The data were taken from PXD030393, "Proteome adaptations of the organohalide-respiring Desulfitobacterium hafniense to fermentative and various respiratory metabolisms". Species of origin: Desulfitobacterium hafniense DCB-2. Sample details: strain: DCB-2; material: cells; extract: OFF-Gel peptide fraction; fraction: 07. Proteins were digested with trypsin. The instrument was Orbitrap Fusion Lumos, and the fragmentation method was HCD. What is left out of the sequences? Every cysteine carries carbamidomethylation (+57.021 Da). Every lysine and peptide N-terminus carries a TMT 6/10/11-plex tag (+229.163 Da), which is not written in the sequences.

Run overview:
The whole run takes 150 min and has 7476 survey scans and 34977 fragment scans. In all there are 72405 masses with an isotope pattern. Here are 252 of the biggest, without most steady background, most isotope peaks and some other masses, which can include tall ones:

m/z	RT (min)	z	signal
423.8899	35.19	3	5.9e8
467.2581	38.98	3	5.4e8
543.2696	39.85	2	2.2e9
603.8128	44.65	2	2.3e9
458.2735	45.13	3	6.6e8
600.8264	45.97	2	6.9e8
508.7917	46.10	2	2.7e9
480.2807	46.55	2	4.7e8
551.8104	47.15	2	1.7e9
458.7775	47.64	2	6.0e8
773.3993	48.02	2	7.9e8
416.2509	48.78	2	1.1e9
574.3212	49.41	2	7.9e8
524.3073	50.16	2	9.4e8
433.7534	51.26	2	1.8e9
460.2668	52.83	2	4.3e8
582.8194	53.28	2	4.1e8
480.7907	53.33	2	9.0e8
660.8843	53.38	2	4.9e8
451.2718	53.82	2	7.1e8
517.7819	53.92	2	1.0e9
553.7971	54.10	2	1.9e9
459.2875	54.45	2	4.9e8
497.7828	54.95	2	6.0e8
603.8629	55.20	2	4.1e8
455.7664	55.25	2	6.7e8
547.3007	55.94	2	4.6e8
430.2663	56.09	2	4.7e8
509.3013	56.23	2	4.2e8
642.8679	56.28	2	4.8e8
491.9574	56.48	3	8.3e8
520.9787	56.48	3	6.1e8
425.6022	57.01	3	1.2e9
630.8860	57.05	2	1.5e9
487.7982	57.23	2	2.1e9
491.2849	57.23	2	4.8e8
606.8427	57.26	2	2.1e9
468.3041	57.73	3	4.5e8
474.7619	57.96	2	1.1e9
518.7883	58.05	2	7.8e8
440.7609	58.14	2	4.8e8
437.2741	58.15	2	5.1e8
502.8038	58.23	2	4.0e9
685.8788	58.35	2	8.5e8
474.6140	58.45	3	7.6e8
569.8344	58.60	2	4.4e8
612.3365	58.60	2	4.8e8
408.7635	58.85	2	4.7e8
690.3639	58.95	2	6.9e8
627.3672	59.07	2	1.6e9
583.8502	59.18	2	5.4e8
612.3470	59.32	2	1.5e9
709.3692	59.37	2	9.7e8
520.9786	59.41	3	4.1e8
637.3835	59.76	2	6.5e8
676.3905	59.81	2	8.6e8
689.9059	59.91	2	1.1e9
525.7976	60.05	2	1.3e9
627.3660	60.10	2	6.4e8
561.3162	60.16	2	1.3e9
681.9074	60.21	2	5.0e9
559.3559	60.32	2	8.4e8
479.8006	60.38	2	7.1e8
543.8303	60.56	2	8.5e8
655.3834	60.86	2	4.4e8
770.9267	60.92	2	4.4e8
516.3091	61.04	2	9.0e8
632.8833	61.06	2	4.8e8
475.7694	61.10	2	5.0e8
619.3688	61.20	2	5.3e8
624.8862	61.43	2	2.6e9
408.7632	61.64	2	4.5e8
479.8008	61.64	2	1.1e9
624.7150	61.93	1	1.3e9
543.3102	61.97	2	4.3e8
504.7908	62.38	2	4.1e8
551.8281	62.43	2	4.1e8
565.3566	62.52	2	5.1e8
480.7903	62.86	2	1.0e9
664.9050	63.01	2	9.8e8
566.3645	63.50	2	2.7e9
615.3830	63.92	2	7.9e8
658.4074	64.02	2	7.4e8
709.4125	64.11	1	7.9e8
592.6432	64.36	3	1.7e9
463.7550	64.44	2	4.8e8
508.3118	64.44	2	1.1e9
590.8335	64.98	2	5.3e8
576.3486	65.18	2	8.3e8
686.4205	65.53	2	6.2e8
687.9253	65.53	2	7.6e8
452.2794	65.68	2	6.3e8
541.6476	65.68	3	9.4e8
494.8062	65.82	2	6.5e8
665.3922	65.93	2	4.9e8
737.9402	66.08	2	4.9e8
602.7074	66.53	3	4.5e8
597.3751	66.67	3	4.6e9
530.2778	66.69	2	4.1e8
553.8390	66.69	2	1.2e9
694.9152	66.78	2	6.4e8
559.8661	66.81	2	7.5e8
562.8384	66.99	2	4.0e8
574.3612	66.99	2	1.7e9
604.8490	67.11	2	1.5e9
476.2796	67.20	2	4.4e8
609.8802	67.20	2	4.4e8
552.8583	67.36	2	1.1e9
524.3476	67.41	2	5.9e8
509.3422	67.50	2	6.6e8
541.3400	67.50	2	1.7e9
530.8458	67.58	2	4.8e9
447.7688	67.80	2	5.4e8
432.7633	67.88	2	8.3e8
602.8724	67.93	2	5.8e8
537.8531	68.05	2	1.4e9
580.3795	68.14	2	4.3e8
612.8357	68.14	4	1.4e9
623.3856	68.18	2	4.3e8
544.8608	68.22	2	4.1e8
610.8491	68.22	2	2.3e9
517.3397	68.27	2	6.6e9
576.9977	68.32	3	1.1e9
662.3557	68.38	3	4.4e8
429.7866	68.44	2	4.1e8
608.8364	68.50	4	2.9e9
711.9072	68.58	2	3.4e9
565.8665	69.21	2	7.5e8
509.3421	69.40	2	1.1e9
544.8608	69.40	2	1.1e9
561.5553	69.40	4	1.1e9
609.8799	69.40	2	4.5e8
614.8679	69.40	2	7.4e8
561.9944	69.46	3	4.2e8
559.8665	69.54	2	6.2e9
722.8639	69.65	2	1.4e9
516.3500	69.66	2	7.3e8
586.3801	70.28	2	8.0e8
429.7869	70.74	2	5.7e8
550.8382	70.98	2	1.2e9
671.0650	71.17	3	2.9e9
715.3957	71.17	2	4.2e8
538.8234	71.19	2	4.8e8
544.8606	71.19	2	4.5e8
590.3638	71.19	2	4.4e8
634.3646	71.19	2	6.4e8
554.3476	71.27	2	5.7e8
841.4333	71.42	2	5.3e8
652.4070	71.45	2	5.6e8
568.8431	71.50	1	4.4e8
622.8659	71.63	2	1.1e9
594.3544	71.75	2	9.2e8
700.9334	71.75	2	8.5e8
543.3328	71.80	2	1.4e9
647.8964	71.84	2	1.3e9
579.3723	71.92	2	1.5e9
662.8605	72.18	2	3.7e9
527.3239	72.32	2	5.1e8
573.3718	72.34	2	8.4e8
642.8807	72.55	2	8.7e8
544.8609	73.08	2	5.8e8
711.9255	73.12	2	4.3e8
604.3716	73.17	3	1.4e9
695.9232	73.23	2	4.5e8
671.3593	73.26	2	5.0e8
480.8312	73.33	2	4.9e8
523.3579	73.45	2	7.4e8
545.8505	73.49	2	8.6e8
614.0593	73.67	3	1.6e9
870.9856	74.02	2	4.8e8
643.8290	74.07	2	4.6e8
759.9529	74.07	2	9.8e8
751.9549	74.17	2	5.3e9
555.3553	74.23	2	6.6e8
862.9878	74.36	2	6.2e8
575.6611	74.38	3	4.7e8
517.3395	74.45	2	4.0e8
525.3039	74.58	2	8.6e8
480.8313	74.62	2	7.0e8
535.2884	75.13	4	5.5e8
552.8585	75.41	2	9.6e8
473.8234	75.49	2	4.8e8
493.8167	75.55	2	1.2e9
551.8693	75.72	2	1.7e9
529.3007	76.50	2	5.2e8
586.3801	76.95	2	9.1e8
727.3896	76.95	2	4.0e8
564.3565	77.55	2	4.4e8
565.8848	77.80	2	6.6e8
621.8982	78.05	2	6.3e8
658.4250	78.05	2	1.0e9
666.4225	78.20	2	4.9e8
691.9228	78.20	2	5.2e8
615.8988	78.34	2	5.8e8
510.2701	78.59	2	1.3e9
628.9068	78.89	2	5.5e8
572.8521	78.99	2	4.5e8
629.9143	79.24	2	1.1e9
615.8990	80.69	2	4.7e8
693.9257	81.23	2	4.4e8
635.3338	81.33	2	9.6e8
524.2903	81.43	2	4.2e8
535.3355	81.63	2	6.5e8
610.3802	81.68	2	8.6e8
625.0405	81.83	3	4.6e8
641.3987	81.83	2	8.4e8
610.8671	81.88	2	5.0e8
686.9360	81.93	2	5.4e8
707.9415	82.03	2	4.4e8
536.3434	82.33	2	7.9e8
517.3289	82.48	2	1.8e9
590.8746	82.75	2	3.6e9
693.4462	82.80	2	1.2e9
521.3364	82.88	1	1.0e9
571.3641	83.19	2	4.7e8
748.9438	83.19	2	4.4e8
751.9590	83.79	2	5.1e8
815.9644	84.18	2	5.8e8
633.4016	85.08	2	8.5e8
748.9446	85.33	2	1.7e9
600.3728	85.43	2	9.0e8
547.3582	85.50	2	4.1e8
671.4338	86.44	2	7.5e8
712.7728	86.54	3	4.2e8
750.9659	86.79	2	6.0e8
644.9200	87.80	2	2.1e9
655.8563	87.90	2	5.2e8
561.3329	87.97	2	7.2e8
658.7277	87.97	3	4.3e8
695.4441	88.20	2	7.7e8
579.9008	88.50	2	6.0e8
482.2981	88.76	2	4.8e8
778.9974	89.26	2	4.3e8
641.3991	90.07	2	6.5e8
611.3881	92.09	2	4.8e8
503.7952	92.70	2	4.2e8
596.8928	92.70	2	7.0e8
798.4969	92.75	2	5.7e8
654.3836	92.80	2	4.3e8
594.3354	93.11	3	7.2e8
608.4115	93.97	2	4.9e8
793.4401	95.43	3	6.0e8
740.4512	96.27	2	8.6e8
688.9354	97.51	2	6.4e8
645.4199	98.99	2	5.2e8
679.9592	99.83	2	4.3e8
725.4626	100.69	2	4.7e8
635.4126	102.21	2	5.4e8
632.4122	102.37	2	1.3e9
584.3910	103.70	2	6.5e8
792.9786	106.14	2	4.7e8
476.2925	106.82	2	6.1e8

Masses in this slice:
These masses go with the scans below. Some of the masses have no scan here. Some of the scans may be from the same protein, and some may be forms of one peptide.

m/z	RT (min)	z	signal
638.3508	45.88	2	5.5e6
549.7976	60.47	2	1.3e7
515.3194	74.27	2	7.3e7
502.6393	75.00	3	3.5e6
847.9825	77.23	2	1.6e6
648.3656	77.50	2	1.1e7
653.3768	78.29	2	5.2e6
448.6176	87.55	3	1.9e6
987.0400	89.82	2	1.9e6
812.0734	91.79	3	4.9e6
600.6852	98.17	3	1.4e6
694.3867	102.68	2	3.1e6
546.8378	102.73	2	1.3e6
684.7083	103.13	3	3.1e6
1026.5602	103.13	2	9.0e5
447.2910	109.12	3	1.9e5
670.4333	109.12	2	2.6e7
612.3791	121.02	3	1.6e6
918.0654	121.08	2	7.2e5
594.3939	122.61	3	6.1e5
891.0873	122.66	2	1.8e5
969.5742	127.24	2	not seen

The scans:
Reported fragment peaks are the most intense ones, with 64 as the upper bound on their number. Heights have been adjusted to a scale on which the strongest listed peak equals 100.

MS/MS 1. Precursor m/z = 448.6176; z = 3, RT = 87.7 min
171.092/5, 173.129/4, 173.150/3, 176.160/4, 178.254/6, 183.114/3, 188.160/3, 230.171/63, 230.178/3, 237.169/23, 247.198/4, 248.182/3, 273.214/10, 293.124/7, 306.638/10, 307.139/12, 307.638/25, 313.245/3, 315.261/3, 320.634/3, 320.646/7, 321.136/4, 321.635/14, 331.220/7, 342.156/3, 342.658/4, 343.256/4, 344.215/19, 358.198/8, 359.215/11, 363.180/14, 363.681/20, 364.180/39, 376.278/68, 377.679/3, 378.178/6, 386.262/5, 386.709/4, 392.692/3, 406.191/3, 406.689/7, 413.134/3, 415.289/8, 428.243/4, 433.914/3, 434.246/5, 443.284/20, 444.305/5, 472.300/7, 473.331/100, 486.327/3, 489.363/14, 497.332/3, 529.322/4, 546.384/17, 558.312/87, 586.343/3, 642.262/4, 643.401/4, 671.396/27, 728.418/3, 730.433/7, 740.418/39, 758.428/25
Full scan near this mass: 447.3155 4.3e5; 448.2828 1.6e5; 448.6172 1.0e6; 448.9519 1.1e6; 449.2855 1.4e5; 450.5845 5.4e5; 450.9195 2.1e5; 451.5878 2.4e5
Best hit: NVDLSLPK
ID confidence: 99%
Alternative assignments: none
Identified fragments: 230.171 = tag ion, 237.169 = y2^2, 344.215 = b1, 376.278 = y1, 415.289 = a2, 443.284 = b2, 473.331 = y2, 558.312 = b3, 643.401 = a4, 671.396 = b4, 730.433 = a5, 740.418 = b5-18, 758.428 = b5

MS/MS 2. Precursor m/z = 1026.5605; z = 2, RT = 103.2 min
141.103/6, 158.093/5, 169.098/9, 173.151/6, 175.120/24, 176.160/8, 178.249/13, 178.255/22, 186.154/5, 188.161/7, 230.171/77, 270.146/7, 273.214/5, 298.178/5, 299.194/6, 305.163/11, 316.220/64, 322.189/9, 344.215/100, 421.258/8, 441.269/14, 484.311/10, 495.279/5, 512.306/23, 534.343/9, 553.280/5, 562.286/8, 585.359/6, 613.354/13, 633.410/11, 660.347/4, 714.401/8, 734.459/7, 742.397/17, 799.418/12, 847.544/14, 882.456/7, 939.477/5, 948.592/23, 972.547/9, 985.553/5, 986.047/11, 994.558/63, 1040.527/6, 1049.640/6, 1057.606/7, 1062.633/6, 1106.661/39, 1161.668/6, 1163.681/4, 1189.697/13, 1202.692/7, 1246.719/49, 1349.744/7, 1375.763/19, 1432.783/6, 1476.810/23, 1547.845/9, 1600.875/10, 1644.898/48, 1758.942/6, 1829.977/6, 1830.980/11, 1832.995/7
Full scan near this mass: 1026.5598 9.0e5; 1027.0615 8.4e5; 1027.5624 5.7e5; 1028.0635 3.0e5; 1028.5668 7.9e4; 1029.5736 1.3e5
Best hit: NPATEGM(+15.99)GTTLTVLVFR
ID confidence: 99%
Alternative assignments: none
Identified fragments: 141.103 = int. PA-28, 158.093 = y1-17, 169.098 = int. PA, 175.120 = y1, 230.171 = tag ion, 270.146 = int. PAT, 305.163 = y2-17, 316.220 = a1, 322.189 = y2, 344.215 = b1, 421.258 = y3, 441.269 = b2, 484.311 = a3, 495.279 = b3-17, 512.306 = b3, 534.343 = y4, 585.359 = a4, 613.354 = b4, 633.410 = y5, 714.401 = a5, 734.459 = y6, 742.397 = b5, 799.418 = b6, 847.544 = y7, 882.456 = b7-64, 939.477 = b8-64, 948.592 = y8, 994.558 = parent-64^2, 1040.527 = b9-64, 1049.640 = y9, 1106.661 = y10, 1189.697 = y11-64, 1246.719 = y12-64, 1375.763 = y13-64, 1476.810 = y14-64, 1547.845 = y15-64, 1644.898 = y16-64

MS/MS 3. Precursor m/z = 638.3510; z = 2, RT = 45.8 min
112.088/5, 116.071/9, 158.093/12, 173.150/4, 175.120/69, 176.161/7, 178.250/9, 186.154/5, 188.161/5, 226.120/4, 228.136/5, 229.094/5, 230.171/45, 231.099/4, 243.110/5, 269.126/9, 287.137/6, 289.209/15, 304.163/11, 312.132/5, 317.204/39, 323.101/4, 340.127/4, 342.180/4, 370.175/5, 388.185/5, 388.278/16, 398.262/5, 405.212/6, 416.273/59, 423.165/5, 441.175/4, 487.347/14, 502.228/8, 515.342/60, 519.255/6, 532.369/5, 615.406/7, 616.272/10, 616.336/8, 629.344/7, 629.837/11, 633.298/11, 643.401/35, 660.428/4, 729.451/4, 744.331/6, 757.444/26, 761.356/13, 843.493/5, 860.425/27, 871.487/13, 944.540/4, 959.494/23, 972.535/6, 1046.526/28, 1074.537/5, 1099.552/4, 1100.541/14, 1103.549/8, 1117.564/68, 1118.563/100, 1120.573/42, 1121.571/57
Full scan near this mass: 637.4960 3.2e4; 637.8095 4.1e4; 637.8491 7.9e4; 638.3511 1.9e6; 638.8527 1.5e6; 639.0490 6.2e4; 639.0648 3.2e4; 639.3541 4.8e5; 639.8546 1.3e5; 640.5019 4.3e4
Best hit: SVVQNNTER
ID confidence: 99%
Alternative assignments: none
Identified fragments: 112.088 = R-17 immonium, 158.093 = y1-17, 175.120 = y1, 228.136 = int. VQ, 229.094 = int. NN, 230.171 = tag ion, 231.099 = int. TE, 243.110 = int. QN, 287.137 = y2-17, 289.209 = a1, 304.163 = y2, 317.204 = b1, 342.180 = int. VQN, 388.185 = y3-17, 388.278 = a2, 398.262 = b2-18, 405.212 = y3, 416.273 = b2, 487.347 = a3, 502.228 = y4-17, 515.342 = b3, 519.255 = y4, 615.406 = a4, 616.272 = y5-17, 629.344 = parent-18^2, 629.837 = parent-17^2, 633.298 = y5, 643.401 = b4, 729.451 = a5, 744.331 = y6-17, 757.444 = b5, 761.356 = y6, 843.493 = a6, 860.425 = y7, 871.487 = b6, 944.540 = a7, 959.494 = y8, 972.535 = b7

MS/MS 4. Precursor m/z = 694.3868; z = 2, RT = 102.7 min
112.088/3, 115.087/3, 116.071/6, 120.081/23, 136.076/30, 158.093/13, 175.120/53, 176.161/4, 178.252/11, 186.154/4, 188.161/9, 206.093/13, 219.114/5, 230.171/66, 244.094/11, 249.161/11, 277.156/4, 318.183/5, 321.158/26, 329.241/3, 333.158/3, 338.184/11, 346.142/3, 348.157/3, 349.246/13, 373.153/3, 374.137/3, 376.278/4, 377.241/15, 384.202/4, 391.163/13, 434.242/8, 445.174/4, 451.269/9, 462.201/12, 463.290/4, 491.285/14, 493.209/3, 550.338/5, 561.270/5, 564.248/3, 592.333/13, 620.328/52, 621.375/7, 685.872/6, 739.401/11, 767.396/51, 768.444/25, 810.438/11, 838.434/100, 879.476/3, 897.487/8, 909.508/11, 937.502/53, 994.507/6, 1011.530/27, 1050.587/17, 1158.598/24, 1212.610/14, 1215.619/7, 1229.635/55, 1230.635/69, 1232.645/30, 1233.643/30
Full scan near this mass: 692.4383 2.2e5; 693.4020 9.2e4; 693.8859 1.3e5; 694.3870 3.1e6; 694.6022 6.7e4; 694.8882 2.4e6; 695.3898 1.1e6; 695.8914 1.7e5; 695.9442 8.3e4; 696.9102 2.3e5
Best hit: FNEFAVLYR
ID confidence: 99%
Alternative assignments: none
Identified fragments: 112.088 = R-17 immonium, 120.081 = F immonium, 136.076 = Y immonium, 158.093 = y1-17, 175.120 = y1, 219.114 = int. FA, 230.171 = tag ion, 244.094 = int. NE, 249.161 = int. LY-28, 277.156 = int. LY, 318.183 = int. FAV, 321.158 = y2-17, 338.184 = y2, 348.157 = int. EFA, 349.246 = a1, 373.153 = int. NEF-18, 377.241 = b1, 391.163 = int. NEF, 434.242 = y3-17, 451.269 = y3, 462.201 = int. NEFA, 463.290 = a2, 491.285 = b2, 550.338 = y4, 592.333 = a3, 620.328 = b3, 621.375 = y5, 685.872 = parent-17^2, 739.401 = a4, 767.396 = b4, 768.444 = y6, 810.438 = a5, 838.434 = b5, 879.476 = y7-18, 897.487 = y7, 909.508 = a6, 937.502 = b6, 994.507 = y8-17, 1011.530 = y8, 1050.587 = b7

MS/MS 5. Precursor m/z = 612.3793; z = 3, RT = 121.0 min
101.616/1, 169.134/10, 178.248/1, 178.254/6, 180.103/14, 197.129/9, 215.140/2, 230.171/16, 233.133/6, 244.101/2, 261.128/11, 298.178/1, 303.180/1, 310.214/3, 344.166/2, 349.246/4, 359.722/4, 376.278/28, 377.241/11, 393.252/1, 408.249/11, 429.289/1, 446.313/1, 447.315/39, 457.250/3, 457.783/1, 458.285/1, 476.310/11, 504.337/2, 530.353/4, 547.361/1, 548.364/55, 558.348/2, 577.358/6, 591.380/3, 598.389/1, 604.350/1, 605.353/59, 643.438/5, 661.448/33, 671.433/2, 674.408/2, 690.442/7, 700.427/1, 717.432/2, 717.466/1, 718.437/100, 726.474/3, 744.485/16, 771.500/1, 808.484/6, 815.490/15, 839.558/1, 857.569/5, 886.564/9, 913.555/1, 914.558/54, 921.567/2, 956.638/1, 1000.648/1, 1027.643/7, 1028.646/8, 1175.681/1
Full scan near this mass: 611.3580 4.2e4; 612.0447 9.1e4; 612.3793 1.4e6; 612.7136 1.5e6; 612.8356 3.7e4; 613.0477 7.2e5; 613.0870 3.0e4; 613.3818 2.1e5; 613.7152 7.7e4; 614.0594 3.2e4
Best hit: FVELPVIM(+15.99)LTAK
ID confidence: 99%
Alternative assignments: none
Identified fragments: 169.134 = int. PV-28, 197.129 = int. PV, 215.140 = int. LT, 230.171 = tag ion, 233.133 = int. IM(+15.99)-28, 261.128 = int. IM(+15.99), 310.214 = int. LPV, 349.246 = a1, 376.278 = y1, 377.241 = b1, 447.315 = y2, 457.250 = int. PVIM(+15.99), 476.310 = b2, 530.353 = y3-18, 548.364 = y3, 577.358 = a3, 605.353 = b3, 643.438 = y4-18, 661.448 = y4, 690.442 = a4, 700.427 = b4-18, 718.437 = b4, 744.485 = y5-64, 808.484 = y5, 815.490 = b5, 857.569 = y6-64, 886.564 = a6, 914.558 = b6, 921.567 = y6, 956.638 = y7-64, 1027.643 = b7, 1028.646 = b7 isotope

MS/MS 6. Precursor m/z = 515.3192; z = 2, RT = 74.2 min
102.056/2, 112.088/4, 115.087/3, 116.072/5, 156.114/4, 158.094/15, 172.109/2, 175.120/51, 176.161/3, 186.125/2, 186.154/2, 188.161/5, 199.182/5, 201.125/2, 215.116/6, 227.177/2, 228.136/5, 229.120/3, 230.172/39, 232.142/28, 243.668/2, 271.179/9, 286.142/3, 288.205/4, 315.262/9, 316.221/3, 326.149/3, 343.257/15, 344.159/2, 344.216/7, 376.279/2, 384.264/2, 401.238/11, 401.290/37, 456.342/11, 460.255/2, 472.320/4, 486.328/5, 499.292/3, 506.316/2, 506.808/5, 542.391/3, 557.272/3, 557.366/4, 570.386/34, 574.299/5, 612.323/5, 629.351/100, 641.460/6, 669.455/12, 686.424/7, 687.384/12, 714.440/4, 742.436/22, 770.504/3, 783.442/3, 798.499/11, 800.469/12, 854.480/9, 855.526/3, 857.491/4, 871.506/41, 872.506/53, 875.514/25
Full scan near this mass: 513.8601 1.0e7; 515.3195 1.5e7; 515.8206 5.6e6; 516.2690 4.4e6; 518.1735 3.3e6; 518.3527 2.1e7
Best hit: LLNVEGR
ID confidence: 99%
Alternative assignments: none
Identified fragments: 102.056 = E immonium, 112.088 = R-17 immonium, 158.094 = y1-17, 175.120 = y1, 215.116 = y2-17, 230.172 = tag ion, 232.142 = y2, 286.142 = int. VEG, 315.262 = a1, 343.257 = b1, 344.159 = y3-17, 456.342 = b2, 460.255 = y4, 506.316 = parent-18^2, 506.808 = parent-17^2, 542.391 = a3, 557.272 = y5-17, 570.386 = b3, 574.299 = y5, 641.460 = a4, 669.455 = b4, 687.384 = y6, 770.504 = a5, 798.499 = b5, 855.526 = b6

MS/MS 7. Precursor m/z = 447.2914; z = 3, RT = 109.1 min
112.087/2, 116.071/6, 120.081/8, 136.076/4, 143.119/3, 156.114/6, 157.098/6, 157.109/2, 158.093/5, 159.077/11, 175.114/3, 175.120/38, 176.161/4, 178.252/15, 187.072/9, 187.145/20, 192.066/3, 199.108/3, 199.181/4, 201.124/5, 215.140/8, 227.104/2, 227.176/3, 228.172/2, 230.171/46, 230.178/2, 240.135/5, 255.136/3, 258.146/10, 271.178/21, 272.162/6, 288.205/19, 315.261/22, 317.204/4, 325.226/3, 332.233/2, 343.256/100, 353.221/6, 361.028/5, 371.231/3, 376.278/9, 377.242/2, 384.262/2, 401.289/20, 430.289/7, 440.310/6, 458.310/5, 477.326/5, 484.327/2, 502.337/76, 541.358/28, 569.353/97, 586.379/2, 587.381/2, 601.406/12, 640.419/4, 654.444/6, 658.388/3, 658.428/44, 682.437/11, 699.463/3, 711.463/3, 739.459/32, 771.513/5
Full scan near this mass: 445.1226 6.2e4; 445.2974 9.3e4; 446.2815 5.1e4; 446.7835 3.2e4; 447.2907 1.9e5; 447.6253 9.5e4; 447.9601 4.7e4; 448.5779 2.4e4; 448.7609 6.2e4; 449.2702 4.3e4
Best hit: LPELGVTILR
ID confidence: 99%
Alternative assignments: none
Identified fragments: 112.087 = R-17 immonium, 157.098 = int. GV, 157.109 = y1-18, 158.093 = y1-17, 175.120 = y1, 187.145 = int. TI-28, 199.108 = int. PE-28, 199.181 = int. IL-28, 201.124 = int. VT, 215.140 = int. TI, 227.104 = int. PE, 227.176 = int. IL, 230.171 = tag ion, 240.135 = int. GVT-18, 258.146 = int. GVT, 271.178 = y2-17, 288.205 = y2, 315.261 = a1, 343.256 = b1, 371.231 = int. LGVT, 384.262 = y3-17, 401.289 = y3, 440.310 = b2, 484.327 = y4-18, 502.337 = y4, 541.358 = a3, 569.353 = b3, 601.406 = y5, 640.419 = y6-18, 654.444 = a4, 658.428 = y6, 682.437 = b4, 711.463 = a5, 739.459 = b5, 771.513 = y7

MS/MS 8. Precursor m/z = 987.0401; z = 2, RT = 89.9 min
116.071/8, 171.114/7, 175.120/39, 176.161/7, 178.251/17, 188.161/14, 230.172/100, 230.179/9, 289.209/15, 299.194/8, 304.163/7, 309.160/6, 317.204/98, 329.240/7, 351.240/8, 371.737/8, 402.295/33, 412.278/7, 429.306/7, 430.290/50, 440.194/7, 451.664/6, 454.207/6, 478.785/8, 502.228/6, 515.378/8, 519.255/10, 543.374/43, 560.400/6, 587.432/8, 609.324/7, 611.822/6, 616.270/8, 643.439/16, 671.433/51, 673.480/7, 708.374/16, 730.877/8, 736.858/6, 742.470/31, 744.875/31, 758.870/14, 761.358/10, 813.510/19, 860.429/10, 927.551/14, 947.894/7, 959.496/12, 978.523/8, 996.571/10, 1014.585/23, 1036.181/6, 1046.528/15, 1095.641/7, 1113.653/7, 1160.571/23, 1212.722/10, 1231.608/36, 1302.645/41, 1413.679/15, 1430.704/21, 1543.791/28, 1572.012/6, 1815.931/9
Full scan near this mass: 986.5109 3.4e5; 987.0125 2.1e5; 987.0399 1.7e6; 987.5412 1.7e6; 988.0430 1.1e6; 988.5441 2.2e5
Against scan 3, the neutral mass is about 697.38 Da heavier. Recurring here: that scan's b1, y1, y2, y4, y6, y7 and y8. Moved by the same mass: scan 3's b2 to 1113.653 (b9 here), b3 to 1212.722 (b10 here).
Best hit: SILQAANSVVQNNTER
ID confidence: 99%
Alternative assignments: none
Identified fragments: 175.120 = y1, 230.172 = tag ion, 289.209 = a1, 304.163 = y2, 317.204 = b1, 402.295 = a2, 412.278 = b2-18, 430.290 = b2, 502.228 = y4-17, 515.378 = a3, 519.255 = y4, 543.374 = b3, 616.270 = y5-17, 643.439 = a4, 671.433 = b4, 742.470 = b5, 761.358 = y6, 813.510 = b6, 860.429 = y7, 927.551 = b7, 959.496 = y8, 978.523 = parent-17^2, 996.571 = b8-18, 1014.585 = b8, 1046.528 = y9, 1095.641 = b9-18, 1113.653 = b9, 1160.571 = y10, 1212.722 = b10, 1231.608 = y11, 1302.645 = y12, 1413.679 = y13-17, 1430.704 = y13, 1543.791 = y14

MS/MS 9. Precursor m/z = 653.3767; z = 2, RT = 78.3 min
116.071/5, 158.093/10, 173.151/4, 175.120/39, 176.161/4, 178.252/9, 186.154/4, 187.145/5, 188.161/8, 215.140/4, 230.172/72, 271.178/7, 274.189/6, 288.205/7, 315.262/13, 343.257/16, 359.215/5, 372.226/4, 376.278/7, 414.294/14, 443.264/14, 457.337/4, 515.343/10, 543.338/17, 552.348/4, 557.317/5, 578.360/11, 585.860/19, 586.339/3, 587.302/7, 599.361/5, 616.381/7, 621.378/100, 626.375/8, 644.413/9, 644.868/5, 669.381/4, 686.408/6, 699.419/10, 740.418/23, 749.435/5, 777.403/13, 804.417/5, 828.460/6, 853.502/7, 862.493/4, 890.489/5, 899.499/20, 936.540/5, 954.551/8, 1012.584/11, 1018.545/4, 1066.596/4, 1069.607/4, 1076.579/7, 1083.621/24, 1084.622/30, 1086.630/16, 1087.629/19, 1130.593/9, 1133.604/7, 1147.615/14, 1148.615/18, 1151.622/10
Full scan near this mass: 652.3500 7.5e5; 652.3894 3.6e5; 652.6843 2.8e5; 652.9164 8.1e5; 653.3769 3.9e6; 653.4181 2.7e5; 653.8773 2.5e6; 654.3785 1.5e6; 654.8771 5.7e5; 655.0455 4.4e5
Best hit: LAEM(+15.99)NLTLR
ID confidence: 99%
Alternative assignments: none
Identified fragments: 158.093 = y1-17, 175.120 = y1, 230.172 = tag ion, 271.178 = y2-17, 288.205 = y2, 315.262 = a1, 343.257 = b1, 372.226 = y3-17, 414.294 = b2, 515.343 = a3, 543.338 = b3, 616.381 = y5, 621.378 = parent-64^2, 626.375 = b4-64, 644.868 = parent-17^2, 699.419 = y6-64, 740.418 = b5-64, 804.417 = b5, 828.460 = y7-64, 853.502 = b6-64, 899.499 = b6-18, 954.551 = b7-64, 1018.545 = b7

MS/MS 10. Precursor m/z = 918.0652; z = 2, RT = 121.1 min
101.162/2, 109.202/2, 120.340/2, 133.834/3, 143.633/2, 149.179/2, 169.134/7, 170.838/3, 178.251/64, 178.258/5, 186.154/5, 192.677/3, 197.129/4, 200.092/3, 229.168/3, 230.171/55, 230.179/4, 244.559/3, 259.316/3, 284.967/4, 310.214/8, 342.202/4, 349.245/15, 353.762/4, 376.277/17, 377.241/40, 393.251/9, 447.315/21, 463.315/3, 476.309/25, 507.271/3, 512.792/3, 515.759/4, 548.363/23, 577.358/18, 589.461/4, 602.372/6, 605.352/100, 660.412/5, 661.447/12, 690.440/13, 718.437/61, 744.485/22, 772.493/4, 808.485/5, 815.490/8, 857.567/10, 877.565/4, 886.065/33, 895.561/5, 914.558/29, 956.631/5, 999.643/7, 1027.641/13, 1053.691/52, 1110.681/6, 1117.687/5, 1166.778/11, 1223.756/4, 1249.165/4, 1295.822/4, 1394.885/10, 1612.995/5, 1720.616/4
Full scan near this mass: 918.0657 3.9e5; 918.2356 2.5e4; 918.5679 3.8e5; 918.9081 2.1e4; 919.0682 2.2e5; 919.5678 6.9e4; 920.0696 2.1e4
The same neutral mass as scan 5, in a different charge state and at about the same time. Shared peaks include that scan's b5, b6, b7, y1, y2, y3, y4 and y5.
Best hit: FVELPVIM(+15.99)LTAK
ID confidence: 99%
Alternative assignments: none
Identified fragments: 169.134 = int. PV-28, 197.129 = int. PV, 230.171 = tag ion, 310.214 = int. LPV, 342.202 = int. VEL, 349.245 = a1, 376.277 = y1, 377.241 = b1, 447.315 = y2, 476.309 = b2, 548.363 = y3, 577.358 = a3, 605.352 = b3, 661.447 = y4, 690.440 = a4, 718.437 = b4, 744.485 = y5-64, 808.485 = y5, 815.490 = b5, 857.567 = y6-64, 886.065 = parent-64^2, 914.558 = b6, 999.643 = a7, 1027.641 = b7, 1053.691 = y8-64, 1110.681 = b8-64, 1117.687 = y8, 1166.778 = y9-64, 1295.822 = y10-64, 1394.885 = y11-64

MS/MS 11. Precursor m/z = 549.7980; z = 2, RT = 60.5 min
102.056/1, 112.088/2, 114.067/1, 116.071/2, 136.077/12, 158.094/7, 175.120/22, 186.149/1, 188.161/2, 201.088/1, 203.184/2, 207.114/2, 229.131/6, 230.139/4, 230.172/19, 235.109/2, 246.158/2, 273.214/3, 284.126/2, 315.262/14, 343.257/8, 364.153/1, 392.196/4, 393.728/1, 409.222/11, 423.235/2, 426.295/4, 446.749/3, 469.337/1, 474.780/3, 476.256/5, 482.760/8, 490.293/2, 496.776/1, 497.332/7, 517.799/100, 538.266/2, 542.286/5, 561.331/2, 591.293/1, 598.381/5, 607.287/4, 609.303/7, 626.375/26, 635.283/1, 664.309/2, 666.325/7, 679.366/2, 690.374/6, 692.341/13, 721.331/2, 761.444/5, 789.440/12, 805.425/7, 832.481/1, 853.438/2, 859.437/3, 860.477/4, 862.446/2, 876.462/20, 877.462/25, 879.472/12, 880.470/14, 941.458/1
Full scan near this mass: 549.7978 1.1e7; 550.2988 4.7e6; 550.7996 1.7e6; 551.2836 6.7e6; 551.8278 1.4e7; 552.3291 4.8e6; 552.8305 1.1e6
Best hit: LM(+15.99)AEYAR
ID confidence: 99%
Alternative assignments: none
Identified fragments: 102.056 = E immonium, 112.088 = R-17 immonium, 136.077 = Y immonium, 158.094 = y1-17, 175.120 = y1, 229.131 = y2-17, 230.172 = tag ion, 246.158 = y2, 315.262 = a1, 343.257 = b1, 364.153 = int. AEY, 392.196 = y3-17, 409.222 = y3, 426.295 = b2-64, 490.293 = b2, 497.332 = b3-64, 517.799 = parent-64^2, 538.266 = y4, 561.331 = b3, 591.293 = y5-18, 609.303 = y5, 626.375 = b4-64, 690.374 = b4, 692.341 = y6-64, 789.440 = b5-64, 853.438 = b5, 860.477 = b6-64

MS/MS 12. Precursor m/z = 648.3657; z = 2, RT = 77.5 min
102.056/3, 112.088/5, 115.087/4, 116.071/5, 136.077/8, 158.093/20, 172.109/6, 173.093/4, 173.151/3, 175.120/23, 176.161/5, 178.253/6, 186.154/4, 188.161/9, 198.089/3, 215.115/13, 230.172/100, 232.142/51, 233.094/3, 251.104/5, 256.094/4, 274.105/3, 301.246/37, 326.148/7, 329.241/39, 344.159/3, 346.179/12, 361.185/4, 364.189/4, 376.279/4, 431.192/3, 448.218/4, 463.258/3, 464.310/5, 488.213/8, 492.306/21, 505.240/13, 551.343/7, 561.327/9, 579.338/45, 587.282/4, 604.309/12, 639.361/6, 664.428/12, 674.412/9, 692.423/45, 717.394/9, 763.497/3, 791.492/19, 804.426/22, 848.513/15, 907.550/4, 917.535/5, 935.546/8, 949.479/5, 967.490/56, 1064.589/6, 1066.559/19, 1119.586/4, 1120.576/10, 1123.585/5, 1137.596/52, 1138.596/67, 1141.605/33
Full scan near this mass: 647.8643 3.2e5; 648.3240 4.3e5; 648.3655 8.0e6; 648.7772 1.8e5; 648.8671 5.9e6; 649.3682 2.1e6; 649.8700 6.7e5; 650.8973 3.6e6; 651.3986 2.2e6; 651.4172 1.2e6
Best hit: VYSLVGSEGR
ID confidence: 99%
Alternative assignments: none
Identified fragments: 102.056 = E immonium, 112.088 = R-17 immonium, 136.077 = Y immonium, 158.093 = y1-17, 175.120 = y1, 215.115 = y2-17, 230.172 = tag ion, 232.142 = y2, 233.094 = int. YS-18, 251.104 = int. YS, 256.094 = int. GSE-18, 274.105 = int. GSE, 301.246 = a1, 329.241 = b1, 344.159 = y3-17, 346.179 = int. YSL-18, 361.185 = y3, 364.189 = int. YSL, 431.192 = y4-17, 448.218 = y4, 463.258 = int. YSLV, 464.310 = a2, 488.213 = y5-17, 492.306 = b2, 505.240 = y5, 551.343 = a3, 561.327 = b3-18, 579.338 = b3, 587.282 = y6-17, 604.309 = y6, 639.361 = parent-18^2, 664.428 = a4, 674.412 = b4-18, 692.423 = b4, 717.394 = y7, 763.497 = a5, 791.492 = b5, 804.426 = y8, 848.513 = b6, 907.550 = a7, 917.535 = b7-18, 935.546 = b7, 949.479 = y9-18, 967.490 = y9, 1064.589 = b8

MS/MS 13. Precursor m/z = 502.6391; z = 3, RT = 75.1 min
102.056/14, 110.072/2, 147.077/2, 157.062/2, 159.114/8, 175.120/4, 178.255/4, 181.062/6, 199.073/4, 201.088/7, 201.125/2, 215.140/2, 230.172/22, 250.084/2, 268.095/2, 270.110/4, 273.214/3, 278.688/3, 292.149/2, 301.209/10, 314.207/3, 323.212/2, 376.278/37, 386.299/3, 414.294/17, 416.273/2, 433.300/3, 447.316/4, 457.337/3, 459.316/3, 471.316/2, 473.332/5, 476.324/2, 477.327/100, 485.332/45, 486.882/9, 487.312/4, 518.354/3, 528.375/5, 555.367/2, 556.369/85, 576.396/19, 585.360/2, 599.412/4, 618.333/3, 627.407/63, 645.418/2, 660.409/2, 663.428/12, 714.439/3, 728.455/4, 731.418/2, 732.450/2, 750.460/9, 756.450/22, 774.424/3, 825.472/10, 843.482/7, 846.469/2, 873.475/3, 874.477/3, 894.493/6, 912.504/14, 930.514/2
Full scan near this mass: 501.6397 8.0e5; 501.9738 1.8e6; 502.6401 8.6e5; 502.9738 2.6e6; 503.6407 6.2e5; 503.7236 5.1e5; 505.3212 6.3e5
Best hit: ALAAAESSVTK
ID confidence: 99%
Alternative assignments: none
Identified fragments: 102.056 = E immonium, 201.088 = int. AE, 201.125 = int. VT, 230.172 = tag ion, 273.214 = a1, 301.209 = b1, 323.212 = y4-18^2, 376.278 = y1, 386.299 = a2, 414.294 = b2, 457.337 = a3, 459.316 = y2-18, 477.327 = y2, 485.332 = b3, 528.375 = a4, 556.369 = b4, 576.396 = y3, 599.412 = a5, 627.407 = b5, 645.418 = y4-18, 663.428 = y4, 728.455 = a6, 732.450 = y5-18, 750.460 = y5, 756.450 = b6, 825.472 = b7-18, 843.482 = b7, 912.504 = b8-18, 930.514 = b8

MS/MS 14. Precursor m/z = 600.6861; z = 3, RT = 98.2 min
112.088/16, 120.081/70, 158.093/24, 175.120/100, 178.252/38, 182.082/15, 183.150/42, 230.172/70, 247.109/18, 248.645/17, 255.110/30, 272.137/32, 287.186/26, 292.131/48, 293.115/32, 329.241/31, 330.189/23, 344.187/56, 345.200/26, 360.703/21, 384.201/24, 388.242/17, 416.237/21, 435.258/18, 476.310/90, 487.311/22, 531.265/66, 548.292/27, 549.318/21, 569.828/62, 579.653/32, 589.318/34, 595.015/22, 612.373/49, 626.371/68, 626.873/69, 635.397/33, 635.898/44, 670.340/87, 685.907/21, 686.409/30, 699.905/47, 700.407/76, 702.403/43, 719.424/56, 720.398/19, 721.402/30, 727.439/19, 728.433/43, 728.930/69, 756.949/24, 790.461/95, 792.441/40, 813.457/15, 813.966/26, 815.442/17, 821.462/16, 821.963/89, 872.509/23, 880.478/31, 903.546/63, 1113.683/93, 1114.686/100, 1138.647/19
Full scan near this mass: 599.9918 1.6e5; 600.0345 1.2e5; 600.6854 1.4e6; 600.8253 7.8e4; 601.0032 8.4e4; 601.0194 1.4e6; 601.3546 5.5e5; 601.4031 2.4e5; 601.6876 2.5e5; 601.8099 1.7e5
Best hit: DADRPIIAGIFLNR
ID confidence: 99%
Alternative assignments: none
Identified fragments: 112.088 = R-17 immonium, 120.081 = F immonium, 158.093 = y1-17, 175.120 = y1, 230.172 = tag ion, 272.137 = y2-17, 344.187 = b4^2, 345.200 = b1, 384.201 = b5-17^2, 388.242 = a2, 416.237 = b2, 531.265 = b3, 549.318 = y4, 569.828 = b9^2, 595.015 = parent-17^3, 626.371 = b10^2, 626.873 = b10^2 isotope, 635.397 = y11^2, 635.898 = y11^2 isotope, 670.340 = b4-17, 699.905 = b11^2, 700.407 = b11^2 isotope, 702.403 = y6-17, 719.424 = y6, 728.433 = y13^2, 728.930 = y13^2 isotope, 790.461 = y7, 880.478 = b6-17, 903.546 = y8, 1113.683 = y10, 1114.686 = y10 isotope, 1138.647 = b9

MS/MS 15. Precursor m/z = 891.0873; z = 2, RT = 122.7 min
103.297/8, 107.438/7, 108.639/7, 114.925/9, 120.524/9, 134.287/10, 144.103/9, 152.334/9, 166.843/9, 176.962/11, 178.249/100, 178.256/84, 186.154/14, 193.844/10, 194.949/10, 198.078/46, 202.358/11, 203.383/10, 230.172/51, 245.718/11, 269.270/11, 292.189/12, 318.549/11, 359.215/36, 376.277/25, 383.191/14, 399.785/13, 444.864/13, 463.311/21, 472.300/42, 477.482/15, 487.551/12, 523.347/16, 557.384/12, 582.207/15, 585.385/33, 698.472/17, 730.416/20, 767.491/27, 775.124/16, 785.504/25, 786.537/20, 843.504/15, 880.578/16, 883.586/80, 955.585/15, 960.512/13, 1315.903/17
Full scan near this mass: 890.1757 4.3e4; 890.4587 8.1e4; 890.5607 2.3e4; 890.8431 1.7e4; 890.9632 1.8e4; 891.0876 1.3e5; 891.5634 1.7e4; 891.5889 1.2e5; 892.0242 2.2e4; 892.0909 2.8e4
Best hit: EIILSLPPLISK
ID confidence: 99%
Alternative assignments: none
Identified fragments: 230.172 = tag ion, 359.215 = b1, 376.277 = y1, 463.311 = y2, 472.300 = b2, 557.384 = a3, 585.385 = b3, 698.472 = b4, 767.491 = b5-18, 785.504 = b5, 786.537 = y5, 880.578 = b6-18, 883.586 = y6

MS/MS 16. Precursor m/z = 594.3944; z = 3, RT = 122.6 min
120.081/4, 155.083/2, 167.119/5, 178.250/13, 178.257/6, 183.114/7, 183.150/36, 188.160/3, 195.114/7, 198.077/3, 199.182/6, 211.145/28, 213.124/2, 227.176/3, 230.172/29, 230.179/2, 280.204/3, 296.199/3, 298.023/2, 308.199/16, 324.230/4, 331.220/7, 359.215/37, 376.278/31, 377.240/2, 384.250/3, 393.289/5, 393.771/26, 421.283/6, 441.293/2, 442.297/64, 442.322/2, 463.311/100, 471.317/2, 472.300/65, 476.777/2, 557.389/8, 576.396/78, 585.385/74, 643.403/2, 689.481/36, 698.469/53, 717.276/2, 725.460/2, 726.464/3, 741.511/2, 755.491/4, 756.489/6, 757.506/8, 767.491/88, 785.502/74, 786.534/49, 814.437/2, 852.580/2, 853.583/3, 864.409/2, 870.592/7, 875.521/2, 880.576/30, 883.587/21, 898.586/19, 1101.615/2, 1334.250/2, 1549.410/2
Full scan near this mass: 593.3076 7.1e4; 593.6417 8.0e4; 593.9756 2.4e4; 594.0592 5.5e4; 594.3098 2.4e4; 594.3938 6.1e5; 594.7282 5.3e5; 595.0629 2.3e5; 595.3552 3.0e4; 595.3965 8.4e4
The same neutral mass as scan 15, at another charge and at about the same time. Shared peaks include scan 15's b2, b3, b4, b5, y1, y2, y5 and y6.
Best hit: EIILSLPPLISK
ID confidence: 99%
Alternative assignments: none
Identified fragments: 167.119 = int. PP-28, 183.150 = int. LP-28, 195.114 = int. PP, 199.182 = int. II-28, 211.145 = int. LP, 227.176 = int. II, 230.172 = tag ion, 308.199 = int. LPP, 324.230 = int. PLI, 331.220 = a1, 359.215 = b1, 376.278 = y1, 393.771 = y5^2, 421.283 = int. LPPL, 442.297 = y6^2, 463.311 = y2, 472.300 = b2, 557.389 = a3, 576.396 = y3, 585.385 = b3, 689.481 = y4, 698.469 = b4, 757.506 = a5, 767.491 = b5-18, 785.502 = b5, 786.534 = y5, 870.592 = a6, 880.576 = b6-18, 883.587 = y6, 898.586 = b6

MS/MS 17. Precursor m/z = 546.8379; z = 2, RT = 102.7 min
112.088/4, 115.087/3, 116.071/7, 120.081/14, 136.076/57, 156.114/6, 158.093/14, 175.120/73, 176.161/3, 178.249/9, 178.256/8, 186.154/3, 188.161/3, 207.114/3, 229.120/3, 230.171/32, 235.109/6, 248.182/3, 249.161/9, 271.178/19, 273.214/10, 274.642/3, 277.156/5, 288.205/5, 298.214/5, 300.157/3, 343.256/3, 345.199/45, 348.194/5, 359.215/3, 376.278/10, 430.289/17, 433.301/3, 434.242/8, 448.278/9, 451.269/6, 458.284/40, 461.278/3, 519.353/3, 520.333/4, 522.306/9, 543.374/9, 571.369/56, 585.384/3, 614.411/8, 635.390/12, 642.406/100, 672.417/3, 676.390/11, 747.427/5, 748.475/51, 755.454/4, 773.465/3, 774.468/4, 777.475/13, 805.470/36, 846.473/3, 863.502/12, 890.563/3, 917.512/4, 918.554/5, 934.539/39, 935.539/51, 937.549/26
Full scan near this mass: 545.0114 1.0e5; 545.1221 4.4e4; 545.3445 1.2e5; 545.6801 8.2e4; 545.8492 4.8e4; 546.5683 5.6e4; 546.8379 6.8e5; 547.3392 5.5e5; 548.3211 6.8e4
Best hit: DILAYLR
ID confidence: 75%
Alternative assignments: DLLAYIR (25%)
These differ only by I and L, which have the same mass.
Identified fragments (best match): 112.088 = R-17 immonium, 136.076 = Y immonium, 158.093 = y1-17, 175.120 = y1, 207.114 = int. AY-28, 230.171 = tag ion, 235.109 = int. AY, 249.161 = int. YL-28, 271.178 = y2-17, 277.156 = int. YL, 288.205 = y2, 298.214 = int. ILA, 345.199 = b1, 348.194 = int. LAY, 430.289 = a2, 434.242 = y3-17, 451.269 = y3, 458.284 = b2, 461.278 = int. ILAY, 522.306 = y4, 543.374 = a3, 571.369 = b3, 614.411 = a4, 635.390 = y5, 642.406 = b4, 748.475 = y6, 777.475 = a5, 805.470 = b5, 890.563 = a6, 918.554 = b6

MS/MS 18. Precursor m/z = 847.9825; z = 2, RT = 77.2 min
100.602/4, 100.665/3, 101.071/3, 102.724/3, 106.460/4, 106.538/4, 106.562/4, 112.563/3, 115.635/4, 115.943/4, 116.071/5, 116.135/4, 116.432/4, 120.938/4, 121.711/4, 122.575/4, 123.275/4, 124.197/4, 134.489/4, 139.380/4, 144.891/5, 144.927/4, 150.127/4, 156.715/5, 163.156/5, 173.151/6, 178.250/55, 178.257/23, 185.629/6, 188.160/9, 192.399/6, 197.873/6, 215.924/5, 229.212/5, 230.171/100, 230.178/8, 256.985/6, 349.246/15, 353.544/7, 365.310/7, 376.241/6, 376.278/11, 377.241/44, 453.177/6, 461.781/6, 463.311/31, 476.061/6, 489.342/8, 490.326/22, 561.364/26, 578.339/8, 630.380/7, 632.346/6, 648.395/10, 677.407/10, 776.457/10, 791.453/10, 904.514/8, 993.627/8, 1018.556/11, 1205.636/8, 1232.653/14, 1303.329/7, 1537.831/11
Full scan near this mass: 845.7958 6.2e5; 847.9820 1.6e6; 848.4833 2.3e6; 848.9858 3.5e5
Best hit: FLASQQNVDSK
ID confidence: 99%
Alternative assignments: none
Identified fragments: 101.071 = Q immonium, 230.171 = tag ion, 349.246 = a1, 376.278 = y1, 377.241 = b1, 463.311 = y2, 490.326 = b2, 561.364 = b3, 578.339 = y3, 630.380 = b4-18, 648.395 = b4, 677.407 = y4, 776.457 = b5, 791.453 = y5, 904.514 = b6, 1018.556 = b7, 1205.636 = y9, 1232.653 = b9

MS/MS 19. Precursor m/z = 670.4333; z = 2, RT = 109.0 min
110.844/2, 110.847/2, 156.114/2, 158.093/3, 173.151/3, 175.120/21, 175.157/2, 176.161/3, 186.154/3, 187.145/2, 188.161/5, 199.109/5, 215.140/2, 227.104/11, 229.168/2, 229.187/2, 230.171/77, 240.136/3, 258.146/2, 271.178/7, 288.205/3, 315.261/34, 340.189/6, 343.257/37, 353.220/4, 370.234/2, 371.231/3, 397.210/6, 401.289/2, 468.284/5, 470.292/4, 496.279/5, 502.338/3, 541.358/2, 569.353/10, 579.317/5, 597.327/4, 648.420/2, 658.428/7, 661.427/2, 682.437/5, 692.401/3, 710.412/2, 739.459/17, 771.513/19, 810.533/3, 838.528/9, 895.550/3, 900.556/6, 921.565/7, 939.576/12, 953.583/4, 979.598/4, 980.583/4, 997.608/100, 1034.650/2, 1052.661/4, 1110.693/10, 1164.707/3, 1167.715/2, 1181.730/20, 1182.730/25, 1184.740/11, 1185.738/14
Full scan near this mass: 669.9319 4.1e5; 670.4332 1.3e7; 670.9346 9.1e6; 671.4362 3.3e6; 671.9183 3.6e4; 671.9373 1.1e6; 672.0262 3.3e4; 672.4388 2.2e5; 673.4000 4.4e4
Same neutral mass as scan 7, at another charge and at about the same time. The peaks in common include scan 7's b4, b5, y1, y2, y3, y4, y6 and y7.
Best hit: LPELGVTILR
ID confidence: 99%
Alternative assignments: none
Identified fragments: 158.093 = y1-17, 175.120 = y1, 187.145 = int. TI-28, 199.109 = int. PE-28, 215.140 = int. TI, 227.104 = int. PE, 230.171 = tag ion, 240.136 = int. GVT-18, 258.146 = int. GVT, 271.178 = y2-17, 288.205 = y2, 315.261 = a1, 340.189 = int. PEL, 343.257 = b1, 371.231 = int. LGVT, 397.210 = int. PELG, 401.289 = y3, 496.279 = int. PELGV, 502.338 = y4, 541.358 = a3, 569.353 = b3, 597.327 = int. PELGVT, 658.428 = y6, 661.427 = parent-18^2, 682.437 = b4, 739.459 = b5, 771.513 = y7, 810.533 = a6, 838.528 = b6, 900.556 = y8, 921.565 = b7-18, 939.576 = b7, 979.598 = y9-18, 980.583 = y9-17, 997.608 = y9, 1034.650 = b8-18, 1052.661 = b8

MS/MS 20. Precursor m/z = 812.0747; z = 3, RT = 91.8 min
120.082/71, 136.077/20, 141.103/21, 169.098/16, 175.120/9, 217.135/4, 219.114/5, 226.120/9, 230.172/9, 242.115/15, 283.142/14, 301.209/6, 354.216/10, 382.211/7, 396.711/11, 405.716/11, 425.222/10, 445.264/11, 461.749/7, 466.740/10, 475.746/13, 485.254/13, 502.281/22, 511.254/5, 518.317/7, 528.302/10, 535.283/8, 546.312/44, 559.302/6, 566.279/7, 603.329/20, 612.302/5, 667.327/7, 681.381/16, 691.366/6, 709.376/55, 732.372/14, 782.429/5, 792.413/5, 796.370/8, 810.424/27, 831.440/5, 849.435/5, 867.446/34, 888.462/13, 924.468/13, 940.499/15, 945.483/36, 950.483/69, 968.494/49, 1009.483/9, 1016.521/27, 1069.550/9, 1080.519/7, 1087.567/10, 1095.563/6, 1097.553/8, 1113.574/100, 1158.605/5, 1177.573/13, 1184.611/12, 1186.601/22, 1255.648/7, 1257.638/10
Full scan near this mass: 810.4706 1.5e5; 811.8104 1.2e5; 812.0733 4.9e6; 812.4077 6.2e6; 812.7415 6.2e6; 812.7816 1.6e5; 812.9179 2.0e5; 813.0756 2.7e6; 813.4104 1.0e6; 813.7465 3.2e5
Best hit: AGSTYTGTFAAPAGGVETPFM(+15.99)R
ID confidence: 99%
Alternative assignments: none
Identified fragments: 120.082 = F immonium, 136.077 = Y immonium, 141.103 = int. AP-28, 169.098 = int. AP, 175.120 = y1, 219.114 = int. FA, 226.120 = int. PAG, 230.172 = tag ion, 283.142 = int. PAGG, 301.209 = b1, 382.211 = int. PAGGV, 445.264 = b3, 502.281 = y4-64, 511.254 = int. PAGGVE, 518.317 = a4, 528.302 = b4-18, 546.312 = b4, 566.279 = y4, 603.329 = y5-64, 667.327 = y5, 681.381 = a5, 691.366 = b5-18, 709.376 = b5, 732.372 = y6-64, 782.429 = a6, 792.413 = b6-18, 796.370 = y6, 810.424 = b6, 831.440 = y7-64, 849.435 = b7-18, 867.446 = b7, 888.462 = y8-64, 940.499 = a8, 945.483 = y9-64, 950.483 = b8-18, 968.494 = b8, 1009.483 = y9, 1016.521 = y10-64, 1080.519 = y10, 1097.553 = b9-18, 1113.574 = y11-64, 1158.605 = a10, 1177.573 = y11, 1184.611 = y12-64, 1186.601 = b10, 1255.648 = y13-64, 1257.638 = b11

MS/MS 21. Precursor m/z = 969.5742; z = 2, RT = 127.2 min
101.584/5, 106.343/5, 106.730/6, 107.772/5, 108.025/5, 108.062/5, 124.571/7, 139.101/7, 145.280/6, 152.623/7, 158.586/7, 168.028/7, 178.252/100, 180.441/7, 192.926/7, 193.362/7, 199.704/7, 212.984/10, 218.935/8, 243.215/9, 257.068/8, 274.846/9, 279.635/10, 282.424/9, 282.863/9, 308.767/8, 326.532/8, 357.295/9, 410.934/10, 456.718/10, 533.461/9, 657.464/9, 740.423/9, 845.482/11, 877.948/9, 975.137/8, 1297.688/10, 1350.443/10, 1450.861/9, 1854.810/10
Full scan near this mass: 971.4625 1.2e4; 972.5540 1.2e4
Best hit: no peptide assigned

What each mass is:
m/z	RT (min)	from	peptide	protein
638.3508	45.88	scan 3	SVVQNNTER	ATP-dependent DNA helicase (B8FP41)
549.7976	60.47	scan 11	LM(+15.99)AEYAR	ATP-dependent DNA helicase (B8FP41)
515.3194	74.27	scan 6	LLNVEGR	ATP-dependent DNA helicase (B8FP41)
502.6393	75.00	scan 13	ALAAAESSVTK	ATP-dependent DNA helicase (B8FP41)
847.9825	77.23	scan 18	FLASQQNVDSK	mltG
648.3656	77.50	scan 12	VYSLVGSEGR	ATP-dependent DNA helicase (B8FP41)
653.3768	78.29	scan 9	LAEM(+15.99)NLTLR	mltG
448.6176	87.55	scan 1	NVDLSLPK	Proteinase inhibitor I4 serpin (B8G0U4)
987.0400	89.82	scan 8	SILQAANSVVQNNTER	ATP-dependent DNA helicase (B8FP41)
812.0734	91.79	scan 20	AGSTYTGTFAAPAGGVETPFM(+15.99)R	Proteinase inhibitor I4 serpin (B8G0U4)
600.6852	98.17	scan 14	DADRPIIAGIFLNR	mltG
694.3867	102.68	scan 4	FNEFAVLYR	ATP-dependent DNA helicase (B8FP41)
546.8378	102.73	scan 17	DILAYLR (I or L uncertain)	ATP-dependent DNA helicase (B8FP41)
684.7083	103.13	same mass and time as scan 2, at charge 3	NPATEGM(+15.99)GTTLTVLVFR	Protein serine/threonine phosphatase (B8FS75)
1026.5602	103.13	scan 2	NPATEGM(+15.99)GTTLTVLVFR	Protein serine/threonine phosphatase (B8FS75)
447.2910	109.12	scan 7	LPELGVTILR	rsfS
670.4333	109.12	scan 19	LPELGVTILR	rsfS
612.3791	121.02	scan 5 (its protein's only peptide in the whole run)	FVELPVIM(+15.99)LTAK	Stage 0 sporulation protein A homolog (B8FT44) (rests on one peptide)
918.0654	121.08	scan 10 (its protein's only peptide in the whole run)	FVELPVIM(+15.99)LTAK	Stage 0 sporulation protein A homolog (B8FT44) (rests on one peptide)
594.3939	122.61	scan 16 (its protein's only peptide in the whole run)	EIILSLPPLISK	trpF (rests on one peptide)
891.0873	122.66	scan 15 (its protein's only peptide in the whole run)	EIILSLPPLISK	trpF (rests on one peptide)
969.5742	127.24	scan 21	no label	-

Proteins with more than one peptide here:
- Scans 1 and 20: 2 peptides of Proteinase inhibitor I4 serpin (Dhaf_0296, B8G0U4). These scans cover residues 224-245 and 306-313 of its 423 residues.
- Scans 3, 4, 6, 8, 11, 12, 13 and 17: 8 peptides of ATP-dependent DNA helicase (Dhaf_1514, B8FP41). These scans cover residues 70-79, 286-301, 338-344, 346-354, 389-395, 469-479 and 745-751 of its 755 residues.
- Scans 9, 14 and 18: 3 peptides of Endolytic murein transglycosylase (mltG, B8FQB6). These scans cover residues 76-86, 208-216 and 232-245 of its 341 residues.